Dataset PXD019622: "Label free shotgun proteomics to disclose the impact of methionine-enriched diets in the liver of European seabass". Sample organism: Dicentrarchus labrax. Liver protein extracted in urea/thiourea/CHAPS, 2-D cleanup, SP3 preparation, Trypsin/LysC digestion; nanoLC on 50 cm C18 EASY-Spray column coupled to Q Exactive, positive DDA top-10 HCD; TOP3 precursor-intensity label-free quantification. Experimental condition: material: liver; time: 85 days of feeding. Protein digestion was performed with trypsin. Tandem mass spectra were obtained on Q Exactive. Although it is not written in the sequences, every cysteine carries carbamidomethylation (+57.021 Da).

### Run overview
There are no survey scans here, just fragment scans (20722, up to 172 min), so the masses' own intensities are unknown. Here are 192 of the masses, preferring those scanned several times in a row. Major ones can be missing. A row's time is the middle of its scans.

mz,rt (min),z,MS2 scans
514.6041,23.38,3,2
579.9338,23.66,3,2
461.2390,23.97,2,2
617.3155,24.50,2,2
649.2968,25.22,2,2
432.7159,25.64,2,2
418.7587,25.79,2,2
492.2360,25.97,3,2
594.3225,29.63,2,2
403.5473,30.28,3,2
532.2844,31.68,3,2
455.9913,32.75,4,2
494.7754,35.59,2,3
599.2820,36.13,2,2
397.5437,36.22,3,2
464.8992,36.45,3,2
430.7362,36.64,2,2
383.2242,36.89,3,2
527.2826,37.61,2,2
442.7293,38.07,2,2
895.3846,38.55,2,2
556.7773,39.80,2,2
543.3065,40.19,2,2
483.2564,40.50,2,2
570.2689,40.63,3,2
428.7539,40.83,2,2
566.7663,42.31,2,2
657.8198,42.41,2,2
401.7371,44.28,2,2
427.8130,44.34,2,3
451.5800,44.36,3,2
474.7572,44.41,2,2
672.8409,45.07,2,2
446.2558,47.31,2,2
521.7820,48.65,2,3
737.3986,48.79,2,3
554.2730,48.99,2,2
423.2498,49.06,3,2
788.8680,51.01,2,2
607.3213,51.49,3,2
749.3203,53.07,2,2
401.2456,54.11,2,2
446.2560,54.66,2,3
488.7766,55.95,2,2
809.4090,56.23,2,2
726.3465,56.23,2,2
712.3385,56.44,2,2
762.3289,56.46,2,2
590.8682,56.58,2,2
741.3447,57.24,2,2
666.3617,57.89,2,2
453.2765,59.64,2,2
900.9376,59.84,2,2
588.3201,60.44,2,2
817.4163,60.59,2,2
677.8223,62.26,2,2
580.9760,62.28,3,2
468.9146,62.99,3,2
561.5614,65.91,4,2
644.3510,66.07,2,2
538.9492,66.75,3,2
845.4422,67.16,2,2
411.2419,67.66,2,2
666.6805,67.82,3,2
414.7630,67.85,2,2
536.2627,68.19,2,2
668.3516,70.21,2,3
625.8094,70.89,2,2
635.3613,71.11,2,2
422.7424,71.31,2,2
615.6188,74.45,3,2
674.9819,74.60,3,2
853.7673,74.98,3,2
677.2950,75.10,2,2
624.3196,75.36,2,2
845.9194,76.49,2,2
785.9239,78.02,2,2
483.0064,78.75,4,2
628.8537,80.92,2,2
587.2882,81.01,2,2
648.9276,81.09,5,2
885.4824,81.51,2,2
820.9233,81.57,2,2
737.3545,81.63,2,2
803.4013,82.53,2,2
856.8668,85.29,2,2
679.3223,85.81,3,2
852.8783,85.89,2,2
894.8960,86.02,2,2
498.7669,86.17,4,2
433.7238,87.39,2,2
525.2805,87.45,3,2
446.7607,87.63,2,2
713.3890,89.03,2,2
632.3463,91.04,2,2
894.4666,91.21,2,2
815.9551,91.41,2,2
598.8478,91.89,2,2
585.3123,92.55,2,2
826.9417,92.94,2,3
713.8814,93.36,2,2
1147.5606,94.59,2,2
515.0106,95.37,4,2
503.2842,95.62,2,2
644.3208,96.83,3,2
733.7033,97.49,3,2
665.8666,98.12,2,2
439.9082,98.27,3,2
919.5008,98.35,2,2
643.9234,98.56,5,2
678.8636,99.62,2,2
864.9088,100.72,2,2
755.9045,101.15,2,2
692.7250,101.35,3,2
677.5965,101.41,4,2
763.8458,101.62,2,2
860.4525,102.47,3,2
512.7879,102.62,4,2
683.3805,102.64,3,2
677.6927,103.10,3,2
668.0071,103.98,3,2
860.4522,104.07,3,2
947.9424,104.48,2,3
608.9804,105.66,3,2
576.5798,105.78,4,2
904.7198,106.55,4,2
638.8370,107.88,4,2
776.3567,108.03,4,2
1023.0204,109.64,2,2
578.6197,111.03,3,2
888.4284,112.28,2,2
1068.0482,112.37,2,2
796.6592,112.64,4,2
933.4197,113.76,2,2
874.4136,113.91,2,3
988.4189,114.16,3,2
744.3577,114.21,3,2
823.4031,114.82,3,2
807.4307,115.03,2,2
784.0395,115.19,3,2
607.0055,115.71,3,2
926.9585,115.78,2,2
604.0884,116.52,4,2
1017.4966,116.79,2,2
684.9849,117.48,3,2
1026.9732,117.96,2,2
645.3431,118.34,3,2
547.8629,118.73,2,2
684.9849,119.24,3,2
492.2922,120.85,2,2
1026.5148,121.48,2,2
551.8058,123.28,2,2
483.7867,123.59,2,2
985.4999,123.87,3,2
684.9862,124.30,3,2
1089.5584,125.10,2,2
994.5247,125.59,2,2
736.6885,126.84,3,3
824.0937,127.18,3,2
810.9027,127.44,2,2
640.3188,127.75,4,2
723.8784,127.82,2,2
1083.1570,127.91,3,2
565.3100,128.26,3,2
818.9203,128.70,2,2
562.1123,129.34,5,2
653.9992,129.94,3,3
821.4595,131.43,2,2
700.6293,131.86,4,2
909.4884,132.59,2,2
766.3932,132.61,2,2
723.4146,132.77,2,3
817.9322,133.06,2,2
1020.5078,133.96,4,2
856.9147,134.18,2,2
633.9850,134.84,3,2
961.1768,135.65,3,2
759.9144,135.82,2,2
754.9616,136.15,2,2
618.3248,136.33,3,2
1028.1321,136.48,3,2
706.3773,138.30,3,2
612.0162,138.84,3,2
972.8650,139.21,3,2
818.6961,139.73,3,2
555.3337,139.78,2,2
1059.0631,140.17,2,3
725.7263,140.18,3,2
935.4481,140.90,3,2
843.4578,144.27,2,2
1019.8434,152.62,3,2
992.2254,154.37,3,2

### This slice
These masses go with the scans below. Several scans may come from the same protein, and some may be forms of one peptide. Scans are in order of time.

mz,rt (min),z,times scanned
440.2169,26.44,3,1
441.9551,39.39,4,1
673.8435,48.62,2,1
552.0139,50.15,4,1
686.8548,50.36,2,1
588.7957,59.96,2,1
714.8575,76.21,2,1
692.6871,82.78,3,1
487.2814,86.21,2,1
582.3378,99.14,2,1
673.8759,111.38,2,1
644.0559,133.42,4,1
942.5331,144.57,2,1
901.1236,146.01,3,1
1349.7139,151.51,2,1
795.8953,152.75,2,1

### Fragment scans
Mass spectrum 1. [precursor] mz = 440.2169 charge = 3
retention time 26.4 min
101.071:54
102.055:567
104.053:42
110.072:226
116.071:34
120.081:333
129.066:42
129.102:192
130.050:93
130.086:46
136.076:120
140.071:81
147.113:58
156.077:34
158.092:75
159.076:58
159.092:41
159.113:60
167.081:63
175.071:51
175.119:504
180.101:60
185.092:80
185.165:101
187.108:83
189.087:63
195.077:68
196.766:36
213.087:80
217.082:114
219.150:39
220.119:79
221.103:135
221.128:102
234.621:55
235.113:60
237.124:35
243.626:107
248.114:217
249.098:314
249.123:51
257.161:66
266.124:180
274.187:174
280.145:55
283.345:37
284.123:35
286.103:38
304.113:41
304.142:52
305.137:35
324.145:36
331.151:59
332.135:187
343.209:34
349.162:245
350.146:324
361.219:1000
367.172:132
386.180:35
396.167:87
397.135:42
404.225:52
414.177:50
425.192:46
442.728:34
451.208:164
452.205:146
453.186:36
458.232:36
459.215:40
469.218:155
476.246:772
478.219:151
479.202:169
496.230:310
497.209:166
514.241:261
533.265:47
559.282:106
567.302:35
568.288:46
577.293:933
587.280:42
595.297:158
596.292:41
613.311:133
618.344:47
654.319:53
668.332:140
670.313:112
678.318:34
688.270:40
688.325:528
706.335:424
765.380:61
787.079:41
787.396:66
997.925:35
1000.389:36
Labelled peaks:
175.119  y1 +R
274.187  y2 +V
361.219  y3 +S
476.246  y4 +D
577.293  y5 +T
706.335  y6 +E
266.124  b2 +QH
367.172  b3 +T
514.241  b4 +F
613.311  b5 +V
158.092  y1-NH3
257.161  y2-NH3
343.209  y3-H2O
458.232  y4-H2O
459.215  y4-NH3
559.282  y5-H2O
280.145  y5-H2O++
688.325  y6-H2O
787.396  y7-H2O
587.280  y10-NH3++
248.114  b2-H2O
249.098  b2-NH3
349.162  b3-H2O
350.146  b3-NH3
496.230  b4-H2O
595.297  b5-H2O
101.071  a1
159.113  internal SV-CO
187.108  internal SV
189.087  internal TD-CO
217.082  internal TD
221.128  internal TF-CO
249.123  internal TF
286.103  internal TDS-H2O
304.113  internal TDS
386.180  internal HTF
102.055  Imm-E
110.072  Imm-H
120.081  Imm-F
Best hit: QHTFVETDSVR
Estimated probability: 0.99
Could also be: none
Source protein: Coatomer subunit delta (arcn1b, A0A8C4DWD4)

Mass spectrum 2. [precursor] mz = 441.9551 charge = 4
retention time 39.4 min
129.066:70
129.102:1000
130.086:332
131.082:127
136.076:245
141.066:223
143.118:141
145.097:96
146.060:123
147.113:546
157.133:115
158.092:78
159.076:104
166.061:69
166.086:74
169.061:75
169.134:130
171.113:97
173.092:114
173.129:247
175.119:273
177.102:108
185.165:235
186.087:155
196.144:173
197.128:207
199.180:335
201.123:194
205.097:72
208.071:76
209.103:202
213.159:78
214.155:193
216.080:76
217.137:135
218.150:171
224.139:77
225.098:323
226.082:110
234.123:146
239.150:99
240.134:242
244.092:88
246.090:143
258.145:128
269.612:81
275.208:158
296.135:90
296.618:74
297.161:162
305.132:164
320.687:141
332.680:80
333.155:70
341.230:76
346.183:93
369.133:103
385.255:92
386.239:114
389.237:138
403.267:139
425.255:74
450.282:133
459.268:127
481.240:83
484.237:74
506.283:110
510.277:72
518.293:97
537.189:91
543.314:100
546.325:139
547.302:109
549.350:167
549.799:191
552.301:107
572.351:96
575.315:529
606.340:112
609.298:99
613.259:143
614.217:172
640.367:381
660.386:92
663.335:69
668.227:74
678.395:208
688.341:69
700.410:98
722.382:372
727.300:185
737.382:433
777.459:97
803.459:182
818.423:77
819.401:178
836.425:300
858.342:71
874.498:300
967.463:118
Labelled peaks:
147.113  y1 +K
275.208  y2 +K
403.267  y3 +Q
518.293  y4 +D
575.315  y5 +G
722.382  y6 +F
836.425  y7 +N
967.463  y8 +M
484.237  y8++
186.087  b2 +AN
129.102  y1-H2O
130.086  y1-NH3
385.255  y3-H2O
386.239  y3-NH3
818.423  y7-H2O
819.401  y7-NH3
169.061  b2-NH3
537.189  b5-NH3
668.227  b6-NH3
158.092  a2
369.133  internal AHC
Best hit: ANAHCMLMNFGDQKK
Estimated probability: 0.99
Could also be: none
Source protein: C-lectin-B (CLB, C6ETM6)

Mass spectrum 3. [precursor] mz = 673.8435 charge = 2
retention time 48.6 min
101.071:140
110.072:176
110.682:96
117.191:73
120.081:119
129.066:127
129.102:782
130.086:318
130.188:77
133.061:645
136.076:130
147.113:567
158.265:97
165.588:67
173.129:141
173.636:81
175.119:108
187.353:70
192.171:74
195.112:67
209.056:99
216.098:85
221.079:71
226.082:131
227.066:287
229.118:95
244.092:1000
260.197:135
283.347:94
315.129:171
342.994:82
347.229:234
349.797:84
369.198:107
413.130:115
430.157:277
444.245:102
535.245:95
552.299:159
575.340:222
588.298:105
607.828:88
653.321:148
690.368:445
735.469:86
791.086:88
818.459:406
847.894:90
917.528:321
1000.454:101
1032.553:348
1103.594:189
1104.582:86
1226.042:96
Labelled peaks:
147.113  y1 +K
260.197  y2 +L
347.229  y3 +S
575.340  y5 +LD
690.368  y6 +D
818.459  y7 +K
917.528  y8 +V
1032.553  y9 +D
1103.594  y10 +A
552.299  y10++
244.092  b2 +DQ
315.129  b3 +A
430.157  b4 +D
1000.454  b9
129.102  y1-H2O
130.086  y1-NH3
444.245  y4-H2O
226.082  b2-H2O
227.066  b2-NH3
413.130  b4-NH3
535.245  b10-H2O++
216.098  a2
229.118  internal DL
101.071  Imm-Q
Best hit: DQADVKDLDSLK
Estimated probability: 0.99
Could also be: none
Source protein: Phospholipase B-like (plbd1a, A0A8C4EM23)

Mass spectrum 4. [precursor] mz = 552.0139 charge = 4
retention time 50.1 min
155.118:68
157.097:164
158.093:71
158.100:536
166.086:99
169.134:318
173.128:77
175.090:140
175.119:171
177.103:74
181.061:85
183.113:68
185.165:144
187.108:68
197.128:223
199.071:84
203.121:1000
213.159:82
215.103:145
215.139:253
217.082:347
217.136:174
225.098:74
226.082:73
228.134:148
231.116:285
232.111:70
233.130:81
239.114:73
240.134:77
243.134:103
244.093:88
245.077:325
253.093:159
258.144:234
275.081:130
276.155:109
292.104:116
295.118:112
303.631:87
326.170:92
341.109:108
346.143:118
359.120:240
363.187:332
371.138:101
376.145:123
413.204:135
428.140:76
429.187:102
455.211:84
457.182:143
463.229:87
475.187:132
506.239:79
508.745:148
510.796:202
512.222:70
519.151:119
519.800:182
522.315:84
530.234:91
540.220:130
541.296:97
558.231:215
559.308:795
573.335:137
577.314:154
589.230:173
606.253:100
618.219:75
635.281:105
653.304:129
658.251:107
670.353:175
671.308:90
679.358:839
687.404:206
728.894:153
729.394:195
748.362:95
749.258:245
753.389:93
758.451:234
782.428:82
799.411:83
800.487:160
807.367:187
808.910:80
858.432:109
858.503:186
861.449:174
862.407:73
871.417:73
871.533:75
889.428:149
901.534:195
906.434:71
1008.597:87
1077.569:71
Labelled peaks:
276.155  y2 +EK
363.187  y3 +S
559.308  y5 +PV
687.404  y6 +K
800.487  y7 +I
901.534  y8 +T
519.800  y9++ +H
577.314  y10++ +D
679.358  y12++ +GF
728.894  y13++ +V
808.910  y14++ +C
231.116  b2 +MV
346.143  b3 +D
475.187  b4 +E
589.230  b5 +N
749.258  b6 +C
258.144  y2-H2O
541.296  y5-H2O
510.796  y9-H2O++
670.353  y12-H2O++
203.121  a2
341.109  internal DEN-H2O
359.120  internal DEN
413.204  internal PVSE
457.182  internal GFDH
519.151  internal DENC
729.394  y13++ 13C
Best hit: MVDENCVGFDHTIKPVSEK
Estimated probability: 0.99
Could also be: none
Source protein: Multifunctional protein CAD (cad, A0A8C4HKD8)

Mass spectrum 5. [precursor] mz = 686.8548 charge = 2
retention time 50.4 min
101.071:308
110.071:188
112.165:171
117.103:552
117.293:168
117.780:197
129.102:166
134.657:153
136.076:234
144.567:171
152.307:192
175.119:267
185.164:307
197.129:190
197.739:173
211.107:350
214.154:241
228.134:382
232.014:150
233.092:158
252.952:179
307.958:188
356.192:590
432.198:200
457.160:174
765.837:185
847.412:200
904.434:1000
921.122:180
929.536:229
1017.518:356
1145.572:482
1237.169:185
Labelled peaks:
175.119  y1 +R
847.412  y7
904.434  y8 +G
1017.518  y9 +L
1145.572  y10 +Q
228.134  b2 +VQ
356.192  b3 +Q
211.107  b2-NH3
101.071  Imm-Q
Best hit: VQQLGEEATELR
Estimated probability: 0.90
Could also be: none
Source protein: FYVE and coiled-coil domain-containing protein 1 (fyco1a, A0A8C4DN04)

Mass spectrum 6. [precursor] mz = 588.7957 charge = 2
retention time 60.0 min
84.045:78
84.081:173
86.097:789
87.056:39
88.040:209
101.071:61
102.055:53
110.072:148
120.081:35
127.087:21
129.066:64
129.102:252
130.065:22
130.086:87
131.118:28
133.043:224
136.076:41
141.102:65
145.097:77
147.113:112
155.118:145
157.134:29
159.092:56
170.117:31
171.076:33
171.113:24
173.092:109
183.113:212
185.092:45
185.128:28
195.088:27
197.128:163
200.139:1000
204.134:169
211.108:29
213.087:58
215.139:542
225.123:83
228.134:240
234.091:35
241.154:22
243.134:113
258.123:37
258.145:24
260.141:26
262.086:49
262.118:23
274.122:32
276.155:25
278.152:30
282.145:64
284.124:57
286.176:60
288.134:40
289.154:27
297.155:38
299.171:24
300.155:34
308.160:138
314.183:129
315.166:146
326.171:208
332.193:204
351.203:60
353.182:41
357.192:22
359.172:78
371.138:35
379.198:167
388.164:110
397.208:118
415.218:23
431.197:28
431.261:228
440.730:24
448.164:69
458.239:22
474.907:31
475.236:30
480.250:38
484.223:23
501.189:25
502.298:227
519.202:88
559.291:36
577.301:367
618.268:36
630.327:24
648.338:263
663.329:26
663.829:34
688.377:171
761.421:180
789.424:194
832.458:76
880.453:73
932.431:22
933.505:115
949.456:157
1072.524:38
Labelled peaks:
147.113  y1 +K
204.134  y2 +G
332.193  y3 +Q
431.261  y4 +V
502.298  y5 +A
688.377  y6 +W
789.424  y7 +T
949.456  y8 +C
475.236  y8++
228.134  b2 +NL
388.164  b3 +C
129.102  y1-H2O
130.086  y1-NH3
314.183  y3-H2O
315.166  y3-NH3
932.431  y8-NH3
211.108  b2-NH3
371.138  b3-NH3
87.056  a1
200.139  a2
299.171  internal AVQ
357.192  internal WAV
359.172  internal TWA
448.164  internal CTW
458.239  internal TWAV
519.202  internal CTWA
84.045  Imm-Q-NH3
84.081  Imm-K-NH3
86.097  Imm-L/I
101.071  Imm-Q
133.043  Imm-C(cam)
159.092  Imm-W
Best hit: NLCTWAVQGK
Estimated probability: 0.99
Could also be: none
Source protein: Zgc:162944 (zgc:162944, A0A8P4FWI3)
Probable co-eluting peptide: EITALAPTTMK/2 at m/z 588.32, with b2 243.134, y2 278.152, y3 379.198, b4 415.218, y4 480.250, y5 577.301, y6 648.338, y7 761.421, y8 832.458, y9 933.505

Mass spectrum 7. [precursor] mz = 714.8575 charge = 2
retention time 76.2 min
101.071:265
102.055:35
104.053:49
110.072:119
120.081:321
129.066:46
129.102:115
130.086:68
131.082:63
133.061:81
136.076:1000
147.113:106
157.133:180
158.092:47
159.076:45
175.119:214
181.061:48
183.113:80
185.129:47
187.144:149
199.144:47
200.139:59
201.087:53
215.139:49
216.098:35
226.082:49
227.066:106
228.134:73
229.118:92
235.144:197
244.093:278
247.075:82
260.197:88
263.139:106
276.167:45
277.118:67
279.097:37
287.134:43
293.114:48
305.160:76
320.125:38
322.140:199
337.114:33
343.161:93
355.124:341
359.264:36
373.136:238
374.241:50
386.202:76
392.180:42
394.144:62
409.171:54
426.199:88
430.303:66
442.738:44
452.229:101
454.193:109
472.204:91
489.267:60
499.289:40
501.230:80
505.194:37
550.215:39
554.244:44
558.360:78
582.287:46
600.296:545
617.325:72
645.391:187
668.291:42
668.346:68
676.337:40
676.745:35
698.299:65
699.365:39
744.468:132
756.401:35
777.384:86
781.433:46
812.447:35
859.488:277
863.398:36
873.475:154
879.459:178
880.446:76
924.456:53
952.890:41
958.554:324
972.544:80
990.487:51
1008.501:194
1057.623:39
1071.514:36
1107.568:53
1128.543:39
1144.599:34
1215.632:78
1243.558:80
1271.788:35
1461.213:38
Labelled peaks:
147.113  y1 +K
260.197  y2 +L
374.241  y3 +N
489.267  y4 +D
617.325  y5 +Q
879.459  y7 +YV
1008.501  y8 +E
1107.568  y9 +V
159.076  b2 +SA
322.140  b3 +Y
129.102  y1-H2O
130.086  y1-NH3
600.296  y5-NH3
699.365  y6-NH3
990.487  y8-H2O
131.082  a2
343.161  internal VQD
392.180  internal YVE
101.071  Imm-Q
102.055  Imm-E
136.076  Imm-Y
Best hit: SAYVEYVQDNLK
Estimated probability: 0.99
Could also be: none
Source protein: Cullin-9 (LOC127361208, A0A8P4KH06)

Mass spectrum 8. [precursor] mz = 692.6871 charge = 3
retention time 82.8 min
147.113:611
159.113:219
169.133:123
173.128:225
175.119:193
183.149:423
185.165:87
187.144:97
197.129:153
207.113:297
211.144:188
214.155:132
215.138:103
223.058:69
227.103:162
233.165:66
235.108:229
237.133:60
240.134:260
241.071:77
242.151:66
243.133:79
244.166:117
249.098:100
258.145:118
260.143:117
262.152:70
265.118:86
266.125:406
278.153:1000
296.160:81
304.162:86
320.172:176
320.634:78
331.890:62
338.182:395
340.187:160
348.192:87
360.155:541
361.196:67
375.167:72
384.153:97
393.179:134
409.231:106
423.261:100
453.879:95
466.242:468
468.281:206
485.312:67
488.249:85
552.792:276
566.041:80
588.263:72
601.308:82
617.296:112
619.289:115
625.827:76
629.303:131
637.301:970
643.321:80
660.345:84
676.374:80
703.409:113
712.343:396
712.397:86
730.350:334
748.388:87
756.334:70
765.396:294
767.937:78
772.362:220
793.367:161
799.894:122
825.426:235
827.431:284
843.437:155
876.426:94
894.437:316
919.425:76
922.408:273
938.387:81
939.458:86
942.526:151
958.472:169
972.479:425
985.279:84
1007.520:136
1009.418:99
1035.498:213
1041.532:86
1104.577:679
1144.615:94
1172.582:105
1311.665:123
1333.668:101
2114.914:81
Labelled peaks:
147.113  y1 +K
278.153  y2 +M
393.179  y3 +D
637.301  y5 +PF
765.396  y6 +K
894.437  y7 +E
1007.520  y8 +L
1104.577  y9 +P
552.792  y9++
338.182  b3 +SLH
466.242  b4 +Q
629.303  b5 +Y
730.350  b6 +T
843.437  b7 +L
972.479  b8 +E
1311.665  b11 +PLE
260.143  y2-H2O
375.167  y3-H2O
619.289  y5-H2O
876.426  y7-H2O
320.172  b3-H2O
712.343  b6-H2O
825.426  b7-H2O
173.128  a2
601.308  a5
183.149  internal PL-CO
187.144  internal TL-CO
197.129  internal TL-H2O
211.144  internal PL
215.138  internal TL
227.103  internal EP
240.134  internal EK-H2O
243.133  internal LE
258.145  internal EK
265.118  internal YT
266.125  internal HQ
340.187  internal LEP
360.155  internal PFD
468.281  internal PLEK
488.249  internal KPFD
Best hit: SLHQYTLEPLEKPFDMK
Estimated probability: 0.99
Could also be: none
Source protein: Coatomer subunit gamma (copg2, A0A8C4I4I6)

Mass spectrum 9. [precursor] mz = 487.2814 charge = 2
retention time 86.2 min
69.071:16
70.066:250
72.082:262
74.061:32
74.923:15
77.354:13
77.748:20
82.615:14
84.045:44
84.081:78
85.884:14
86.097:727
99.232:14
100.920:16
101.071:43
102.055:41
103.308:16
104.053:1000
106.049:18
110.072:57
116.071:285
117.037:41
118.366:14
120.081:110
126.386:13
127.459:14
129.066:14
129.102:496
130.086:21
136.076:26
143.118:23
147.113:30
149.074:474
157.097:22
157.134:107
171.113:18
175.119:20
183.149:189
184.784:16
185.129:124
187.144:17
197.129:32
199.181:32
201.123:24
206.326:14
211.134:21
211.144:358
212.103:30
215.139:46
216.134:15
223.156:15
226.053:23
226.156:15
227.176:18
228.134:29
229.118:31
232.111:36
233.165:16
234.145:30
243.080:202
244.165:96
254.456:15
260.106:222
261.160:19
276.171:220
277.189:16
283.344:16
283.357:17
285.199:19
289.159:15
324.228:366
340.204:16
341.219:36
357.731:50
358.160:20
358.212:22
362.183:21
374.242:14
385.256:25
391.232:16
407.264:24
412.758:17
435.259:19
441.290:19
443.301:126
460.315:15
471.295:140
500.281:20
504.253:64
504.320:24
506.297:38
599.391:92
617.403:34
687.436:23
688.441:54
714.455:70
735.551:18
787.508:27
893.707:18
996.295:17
Labelled peaks:
116.071  y1 +P
244.165  y2 +K
391.232  y3 +F
504.320  y4 +L
617.403  y5 +L
714.455  y6 +P
357.731  y6++
260.106  b2 +MQ
226.156  y2-H2O
243.080  b2-NH3
232.111  a2
324.228  internal PLL
374.242  internal LLF
471.295  internal PLLF
599.391  internal PLLFK
70.066  Imm-P
84.045  Imm-Q-NH3
84.081  Imm-K-NH3
86.097  Imm-L/I
101.071  Imm-Q
104.053  Imm-M
120.081  Imm-F
Best hit: MQPLLFKP
Estimated probability: 0.99
Could also be: none
Source protein: Phospholipase B-like (plbd1a, A0A8C4EM23)

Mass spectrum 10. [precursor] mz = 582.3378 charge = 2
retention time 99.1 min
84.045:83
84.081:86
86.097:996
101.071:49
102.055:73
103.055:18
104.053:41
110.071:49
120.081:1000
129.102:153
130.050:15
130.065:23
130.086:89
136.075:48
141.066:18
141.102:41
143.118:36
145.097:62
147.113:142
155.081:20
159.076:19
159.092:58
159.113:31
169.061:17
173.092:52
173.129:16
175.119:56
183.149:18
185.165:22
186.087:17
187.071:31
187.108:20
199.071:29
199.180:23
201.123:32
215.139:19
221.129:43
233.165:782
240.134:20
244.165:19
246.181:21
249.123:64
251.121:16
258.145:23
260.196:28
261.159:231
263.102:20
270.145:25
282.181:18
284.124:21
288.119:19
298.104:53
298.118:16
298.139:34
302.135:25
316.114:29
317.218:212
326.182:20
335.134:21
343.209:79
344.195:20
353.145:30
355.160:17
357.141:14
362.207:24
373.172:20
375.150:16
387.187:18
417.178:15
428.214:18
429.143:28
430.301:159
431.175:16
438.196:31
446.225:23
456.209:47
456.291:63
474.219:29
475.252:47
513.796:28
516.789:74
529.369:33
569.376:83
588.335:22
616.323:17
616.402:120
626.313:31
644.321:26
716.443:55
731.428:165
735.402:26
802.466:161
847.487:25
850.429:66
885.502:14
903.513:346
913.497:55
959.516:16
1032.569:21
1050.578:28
Labelled peaks:
147.113  y1 +K
260.196  y2 +L
317.218  y3 +G
430.301  y4 +I
529.369  y5 +V
616.402  y6 +S
731.428  y7 +D
802.466  y8 +A
903.513  y9 +T
1050.578  y10 +F
261.159  b2 +LF
362.207  b3 +T
129.102  y1-H2O
130.086  y1-NH3
885.502  y9-H2O
1032.569  y10-H2O
516.789  y10-H2O++
344.195  b3-H2O
233.165  a2
145.097  internal TA-CO
155.081  internal TA-H2O
159.076  internal AD-CO
159.113  internal SV-CO
173.092  internal TA
187.071  internal AD
187.108  internal SV
221.129  internal FT-CO
249.123  internal FT
284.124  internal DSV-H2O
288.119  internal TAD
302.135  internal DSV
373.172  internal ADSV
375.150  internal TADS
84.081  Imm-K-NH3
86.097  Imm-L/I
120.081  Imm-F
Best hit: LFTADSVIGLK
Estimated probability: 0.99
Could also be: none
Source protein: Coatomer subunit delta (arcn1b, A0A8C4DWD4)

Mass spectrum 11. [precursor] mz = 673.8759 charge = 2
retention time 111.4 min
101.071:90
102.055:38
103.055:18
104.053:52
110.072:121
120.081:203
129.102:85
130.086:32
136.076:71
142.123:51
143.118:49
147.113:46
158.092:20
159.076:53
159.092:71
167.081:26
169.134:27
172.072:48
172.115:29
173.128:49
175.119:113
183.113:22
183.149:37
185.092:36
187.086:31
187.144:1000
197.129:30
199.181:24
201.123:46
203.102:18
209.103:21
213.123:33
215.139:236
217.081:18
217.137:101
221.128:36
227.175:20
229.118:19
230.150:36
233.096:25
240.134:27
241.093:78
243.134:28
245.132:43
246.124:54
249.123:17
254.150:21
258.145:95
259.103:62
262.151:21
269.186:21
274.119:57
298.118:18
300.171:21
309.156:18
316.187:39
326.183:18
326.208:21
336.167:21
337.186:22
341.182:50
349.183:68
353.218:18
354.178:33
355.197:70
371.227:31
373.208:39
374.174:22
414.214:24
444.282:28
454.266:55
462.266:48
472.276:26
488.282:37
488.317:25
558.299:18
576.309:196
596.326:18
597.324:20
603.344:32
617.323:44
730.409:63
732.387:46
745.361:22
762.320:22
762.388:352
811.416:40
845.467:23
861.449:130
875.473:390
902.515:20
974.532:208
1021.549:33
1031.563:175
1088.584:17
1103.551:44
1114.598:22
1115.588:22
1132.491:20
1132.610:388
Labelled peaks:
147.113  y1 +K
902.515  y8
1031.563  y9 +E
1132.610  y10 +T
215.139  b2 +TL
316.187  b3 +T
129.102  y1-H2O
130.086  y1-NH3
1114.598  y10-H2O
1115.588  y10-NH3
558.299  y10-NH3++
197.129  b2-H2O
187.144  a2
102.055  Imm-E
Best hit: TLTEDEIATILK
Estimated probability: 0.40
Could also be: none
Source protein: non-specific serine/threonine protein kinase (stk3, A0A8P4KG32), if the peptide is right

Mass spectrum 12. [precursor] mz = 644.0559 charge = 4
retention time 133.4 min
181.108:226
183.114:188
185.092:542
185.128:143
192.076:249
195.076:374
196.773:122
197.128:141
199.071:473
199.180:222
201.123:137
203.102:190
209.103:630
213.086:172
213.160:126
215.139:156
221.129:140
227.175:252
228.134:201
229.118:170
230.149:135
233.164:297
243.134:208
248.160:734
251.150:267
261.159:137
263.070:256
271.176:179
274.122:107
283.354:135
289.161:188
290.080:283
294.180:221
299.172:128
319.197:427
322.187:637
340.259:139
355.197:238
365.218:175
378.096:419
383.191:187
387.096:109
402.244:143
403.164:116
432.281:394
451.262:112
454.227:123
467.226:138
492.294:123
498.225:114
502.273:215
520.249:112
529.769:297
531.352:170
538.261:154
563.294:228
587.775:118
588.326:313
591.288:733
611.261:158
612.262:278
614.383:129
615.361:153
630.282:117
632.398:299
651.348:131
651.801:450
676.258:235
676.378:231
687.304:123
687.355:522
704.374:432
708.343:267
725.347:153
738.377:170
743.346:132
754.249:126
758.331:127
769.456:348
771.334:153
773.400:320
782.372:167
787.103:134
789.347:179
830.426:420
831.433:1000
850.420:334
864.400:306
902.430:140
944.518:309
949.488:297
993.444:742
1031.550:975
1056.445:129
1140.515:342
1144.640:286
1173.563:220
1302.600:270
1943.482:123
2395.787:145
Labelled peaks:
248.160  y2 +TK
319.197  y3 +A
432.281  y4 +L
531.352  y5 +V
632.398  y6 +T
769.456  y7 +H
529.769  y9++ +CE
1173.563  y10 +D
1302.600  y11 +E
651.801  y11++
708.343  y12++ +I
230.149  y2-H2O
614.383  y6-H2O
213.086  b2-H2O
383.191  b4-H2O
454.227  b5-H2O
591.288  b6-H2O
704.374  b7-H2O
864.400  b8-H2O
993.444  b9-H2O
1140.515  b10-H2O
203.102  a2
322.187  internal LAH
403.164  internal LCE
467.226  internal EHTV
Best hit: ETGLAHLCEFIEDCEHTVLATK
Estimated probability: 0.90
Could also be: none
Source protein: Coatomer subunit gamma (copg2, A0A8C4I4I6)
Probable co-eluting peptide: M[Oxidation]DDLAGGLISLSELHAFK/3 at m/z 645.00, with b2 263.070, y2 294.180, y3 365.218, b3 378.096, y4 502.273, y5 615.361, b7 676.258, b8 789.347, y7 831.433, b9 902.430, y8 944.518, y9 1031.550, y10 1144.640

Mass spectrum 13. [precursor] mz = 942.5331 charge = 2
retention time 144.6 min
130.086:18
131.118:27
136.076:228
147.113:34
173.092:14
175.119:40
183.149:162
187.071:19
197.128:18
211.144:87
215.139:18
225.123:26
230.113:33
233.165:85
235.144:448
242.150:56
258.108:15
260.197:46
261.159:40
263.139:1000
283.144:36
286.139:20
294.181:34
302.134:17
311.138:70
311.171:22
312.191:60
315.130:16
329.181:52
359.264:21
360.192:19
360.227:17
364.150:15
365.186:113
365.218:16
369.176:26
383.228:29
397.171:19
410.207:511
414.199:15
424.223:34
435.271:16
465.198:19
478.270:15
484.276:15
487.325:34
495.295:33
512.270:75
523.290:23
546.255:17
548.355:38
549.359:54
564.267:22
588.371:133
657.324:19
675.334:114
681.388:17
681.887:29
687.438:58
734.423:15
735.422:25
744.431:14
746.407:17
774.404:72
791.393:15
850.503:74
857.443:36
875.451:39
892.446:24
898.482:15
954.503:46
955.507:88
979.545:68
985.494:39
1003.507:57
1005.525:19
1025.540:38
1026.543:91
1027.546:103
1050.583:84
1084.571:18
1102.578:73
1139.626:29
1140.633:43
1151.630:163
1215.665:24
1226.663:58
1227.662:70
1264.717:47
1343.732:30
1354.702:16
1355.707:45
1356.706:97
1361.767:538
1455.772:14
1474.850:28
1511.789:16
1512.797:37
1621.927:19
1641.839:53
Labelled peaks:
147.113  y1 +K
260.197  y2 +I
359.264  y3 +V
487.325  y4 +Q
588.371  y5 +T
687.438  y6 +V
850.503  y7 +Y
979.545  y8 +E
1050.583  y9 +A
1151.630  y10 +T
1264.717  y11 +I
1361.767  y12 +P
681.388  y12++
1474.850  y13 +L
1621.927  y14 +F
263.139  b2 +VY
410.207  b3 +F
523.290  b4 +L
130.086  y1-NH3
235.144  a2
495.295  a4
173.092  internal TA
183.149  internal LP-CO
197.128  internal IT-H2O
211.144  internal LP
215.139  internal IT
230.113  internal TQ
233.165  internal FL-CO
261.159  internal FL
283.144  internal YF-CO
294.181  internal PIT-H2O
302.134  internal TAE
311.138  internal YF
311.171  internal VTQ-H2O
312.191  internal PIT
329.181  internal VTQ
364.150  internal AEY
383.228  internal PITA
424.223  internal YFL
465.198  internal TAEY
512.270  internal PITAE
675.334  internal PITAEY
136.076  Imm-Y
Best hit: VYFLPITAEYVTQVIK
Estimated probability: 0.99
Could also be: none
Source protein: Multifunctional protein CAD (cad, A0A8C4HKD8)
Probable co-eluting peptide: IQEGVESLAGYADIFLR/2 at m/z 940.99, with y1 175.119, b2 242.150, y3 435.271, y4 548.355, y6 734.423, y8 954.503, y9 1025.540, y12 1354.702

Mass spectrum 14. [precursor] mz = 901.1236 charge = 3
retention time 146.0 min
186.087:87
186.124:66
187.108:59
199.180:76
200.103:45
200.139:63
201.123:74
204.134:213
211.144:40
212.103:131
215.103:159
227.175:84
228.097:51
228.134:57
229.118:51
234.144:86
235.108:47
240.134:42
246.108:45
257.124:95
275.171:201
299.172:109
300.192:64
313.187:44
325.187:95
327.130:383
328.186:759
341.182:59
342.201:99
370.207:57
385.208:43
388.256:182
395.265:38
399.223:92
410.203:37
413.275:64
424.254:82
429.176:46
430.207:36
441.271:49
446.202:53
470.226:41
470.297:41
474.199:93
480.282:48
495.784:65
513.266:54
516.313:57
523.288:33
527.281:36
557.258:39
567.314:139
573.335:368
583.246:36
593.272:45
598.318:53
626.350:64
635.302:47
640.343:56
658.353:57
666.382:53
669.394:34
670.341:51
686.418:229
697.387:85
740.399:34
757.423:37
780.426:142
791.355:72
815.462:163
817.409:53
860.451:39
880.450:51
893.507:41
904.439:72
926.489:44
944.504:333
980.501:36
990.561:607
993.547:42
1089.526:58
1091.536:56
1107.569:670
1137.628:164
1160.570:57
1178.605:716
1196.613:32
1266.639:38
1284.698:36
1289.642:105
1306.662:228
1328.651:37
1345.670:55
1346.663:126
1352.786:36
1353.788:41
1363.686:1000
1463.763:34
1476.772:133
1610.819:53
Labelled peaks:
234.144  y2 +SK
480.282  y4 +FV
567.314  y5 +S
666.382  y6 +V
780.426  y7 +N
893.507  y8 +I
990.561  y9 +P
495.784  y9++
1137.628  y10 +F
1284.698  y11 +F
1610.819  y14 +PND
1107.569  y20++
246.108  b3 +TGS
635.302  b6 +LEF
1091.536  b11
228.097  b3-H2O
341.182  b4-H2O
470.226  b5-H2O
817.409  b8-H2O
257.124  internal AGQ
325.187  internal PIN
327.130  internal PND
370.207  internal IAGQ
424.254  internal PINV
474.199  internal PNDF
658.353  internal PINVSF
Best hit: TGSLEFSIAGQPNDFFPINVSFVSK
Estimated probability: 0.99
Could also be: none
Source protein: Coatomer subunit delta (arcn1b, A0A8C4DWD4)

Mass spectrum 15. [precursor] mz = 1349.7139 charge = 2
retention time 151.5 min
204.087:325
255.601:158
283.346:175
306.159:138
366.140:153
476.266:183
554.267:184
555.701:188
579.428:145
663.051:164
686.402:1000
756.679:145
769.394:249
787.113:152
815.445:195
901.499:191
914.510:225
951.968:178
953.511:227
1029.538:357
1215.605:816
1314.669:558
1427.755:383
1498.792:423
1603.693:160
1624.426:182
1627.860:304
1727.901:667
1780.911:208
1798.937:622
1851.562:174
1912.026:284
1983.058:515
Labelled peaks:
306.159  y2 +MR
476.266  y4 +GL
686.402  y6 +PL
815.445  y7 +E
914.510  y8 +V
1029.538  y9 +D
1215.605  y11 +GE
1314.669  y12 +V
1427.755  y13 +I
1498.792  y14 +A
1727.901  y16 +TQ
1798.937  y17 +A
1912.026  y18 +L
1983.058  y19 +A
1780.911  y17-H2O
769.394  b8-H2O
953.511  b10-H2O
Best hit: TLGVDMVALATQAIVGEDVEPLGLMR
Estimated probability: 0.99
Could also be: none
Source protein: Multifunctional protein CAD (cad, A0A8C4HKD8)

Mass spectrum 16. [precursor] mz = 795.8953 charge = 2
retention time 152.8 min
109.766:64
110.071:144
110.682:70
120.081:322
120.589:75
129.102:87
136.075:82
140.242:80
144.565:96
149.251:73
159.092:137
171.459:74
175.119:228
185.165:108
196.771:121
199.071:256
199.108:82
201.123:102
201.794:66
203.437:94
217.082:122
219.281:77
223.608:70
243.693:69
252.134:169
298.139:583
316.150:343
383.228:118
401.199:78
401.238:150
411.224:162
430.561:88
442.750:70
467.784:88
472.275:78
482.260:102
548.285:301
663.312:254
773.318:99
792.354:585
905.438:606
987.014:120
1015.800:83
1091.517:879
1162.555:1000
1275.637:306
Labelled peaks:
175.119  y1 +R
548.285  y4 +MLE
663.312  y5 +D
792.354  y6 +E
905.438  y7 +I
1091.517  y8 +W
1162.555  y9 +A
1275.637  y10 +I
217.082  b2 +ES
316.150  b3 +V
199.071  b2-H2O
298.139  b3-H2O
411.224  b4-H2O
482.260  b5-H2O
159.092  Imm-W
Best hit: ESVIAWIEDMLER
Estimated probability: 0.99
Could also be: none
Source protein: Methylthioribose-1-phosphate isomerase (MRI1, A0A8P4GBC9)

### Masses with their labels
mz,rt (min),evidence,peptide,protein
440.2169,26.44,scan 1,QHTFVETDSVR,arcn1b
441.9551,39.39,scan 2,ANAHCMLMNFGDQKK,CLB
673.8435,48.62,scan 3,DQADVKDLDSLK,plbd1a
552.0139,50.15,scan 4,MVDENCVGFDHTIKPVSEK,cad
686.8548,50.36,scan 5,VQQLGEEATELR,fyco1a
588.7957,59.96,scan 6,NLCTWAVQGK,Zgc:162944 (A0A8P4FWI3)
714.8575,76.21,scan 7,SAYVEYVQDNLK,Cullin-9 (A0A8P4KH06)
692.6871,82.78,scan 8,SLHQYTLEPLEKPFDMK,copg2
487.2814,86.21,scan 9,MQPLLFKP,plbd1a
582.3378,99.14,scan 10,LFTADSVIGLK,arcn1b
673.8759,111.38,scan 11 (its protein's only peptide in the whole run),TLTEDEIATILK (only a guess),"stk3, if the peptide is right (rests on one peptide)"
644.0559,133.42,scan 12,ETGLAHLCEFIEDCEHTVLATK,copg2
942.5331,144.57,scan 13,VYFLPITAEYVTQVIK,cad
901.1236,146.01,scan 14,TGSLEFSIAGQPNDFFPINVSFVSK,arcn1b
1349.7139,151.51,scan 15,TLGVDMVALATQAIVGEDVEPLGLMR,cad
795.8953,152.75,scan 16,ESVIAWIEDMLER,MRI1

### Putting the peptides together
- Scans 1, 10 and 14: 3 peptides of Coatomer subunit delta (arcn1b, A0A8C4DWD4). These scans cover residues 68-78, 359-369 and 473-497 of its 533 residues.
- Scans 3 and 9: 2 peptides of Phospholipase B-like (plbd1a, A0A8C4EM23). These scans cover residues 427-438 and 531-538 of its 538 residues.
- Scans 4, 13 and 15: 3 peptides of Multifunctional protein CAD (cad, A0A8C4HKD8). These scans cover residues 457-472, 790-808 and 1239-1264 of its 2240 residues.
- Scans 8 and 12: 2 peptides of Coatomer subunit gamma (copg2, A0A8C4I4I6). These scans cover residues 483-504 and 611-627 of its 923 residues.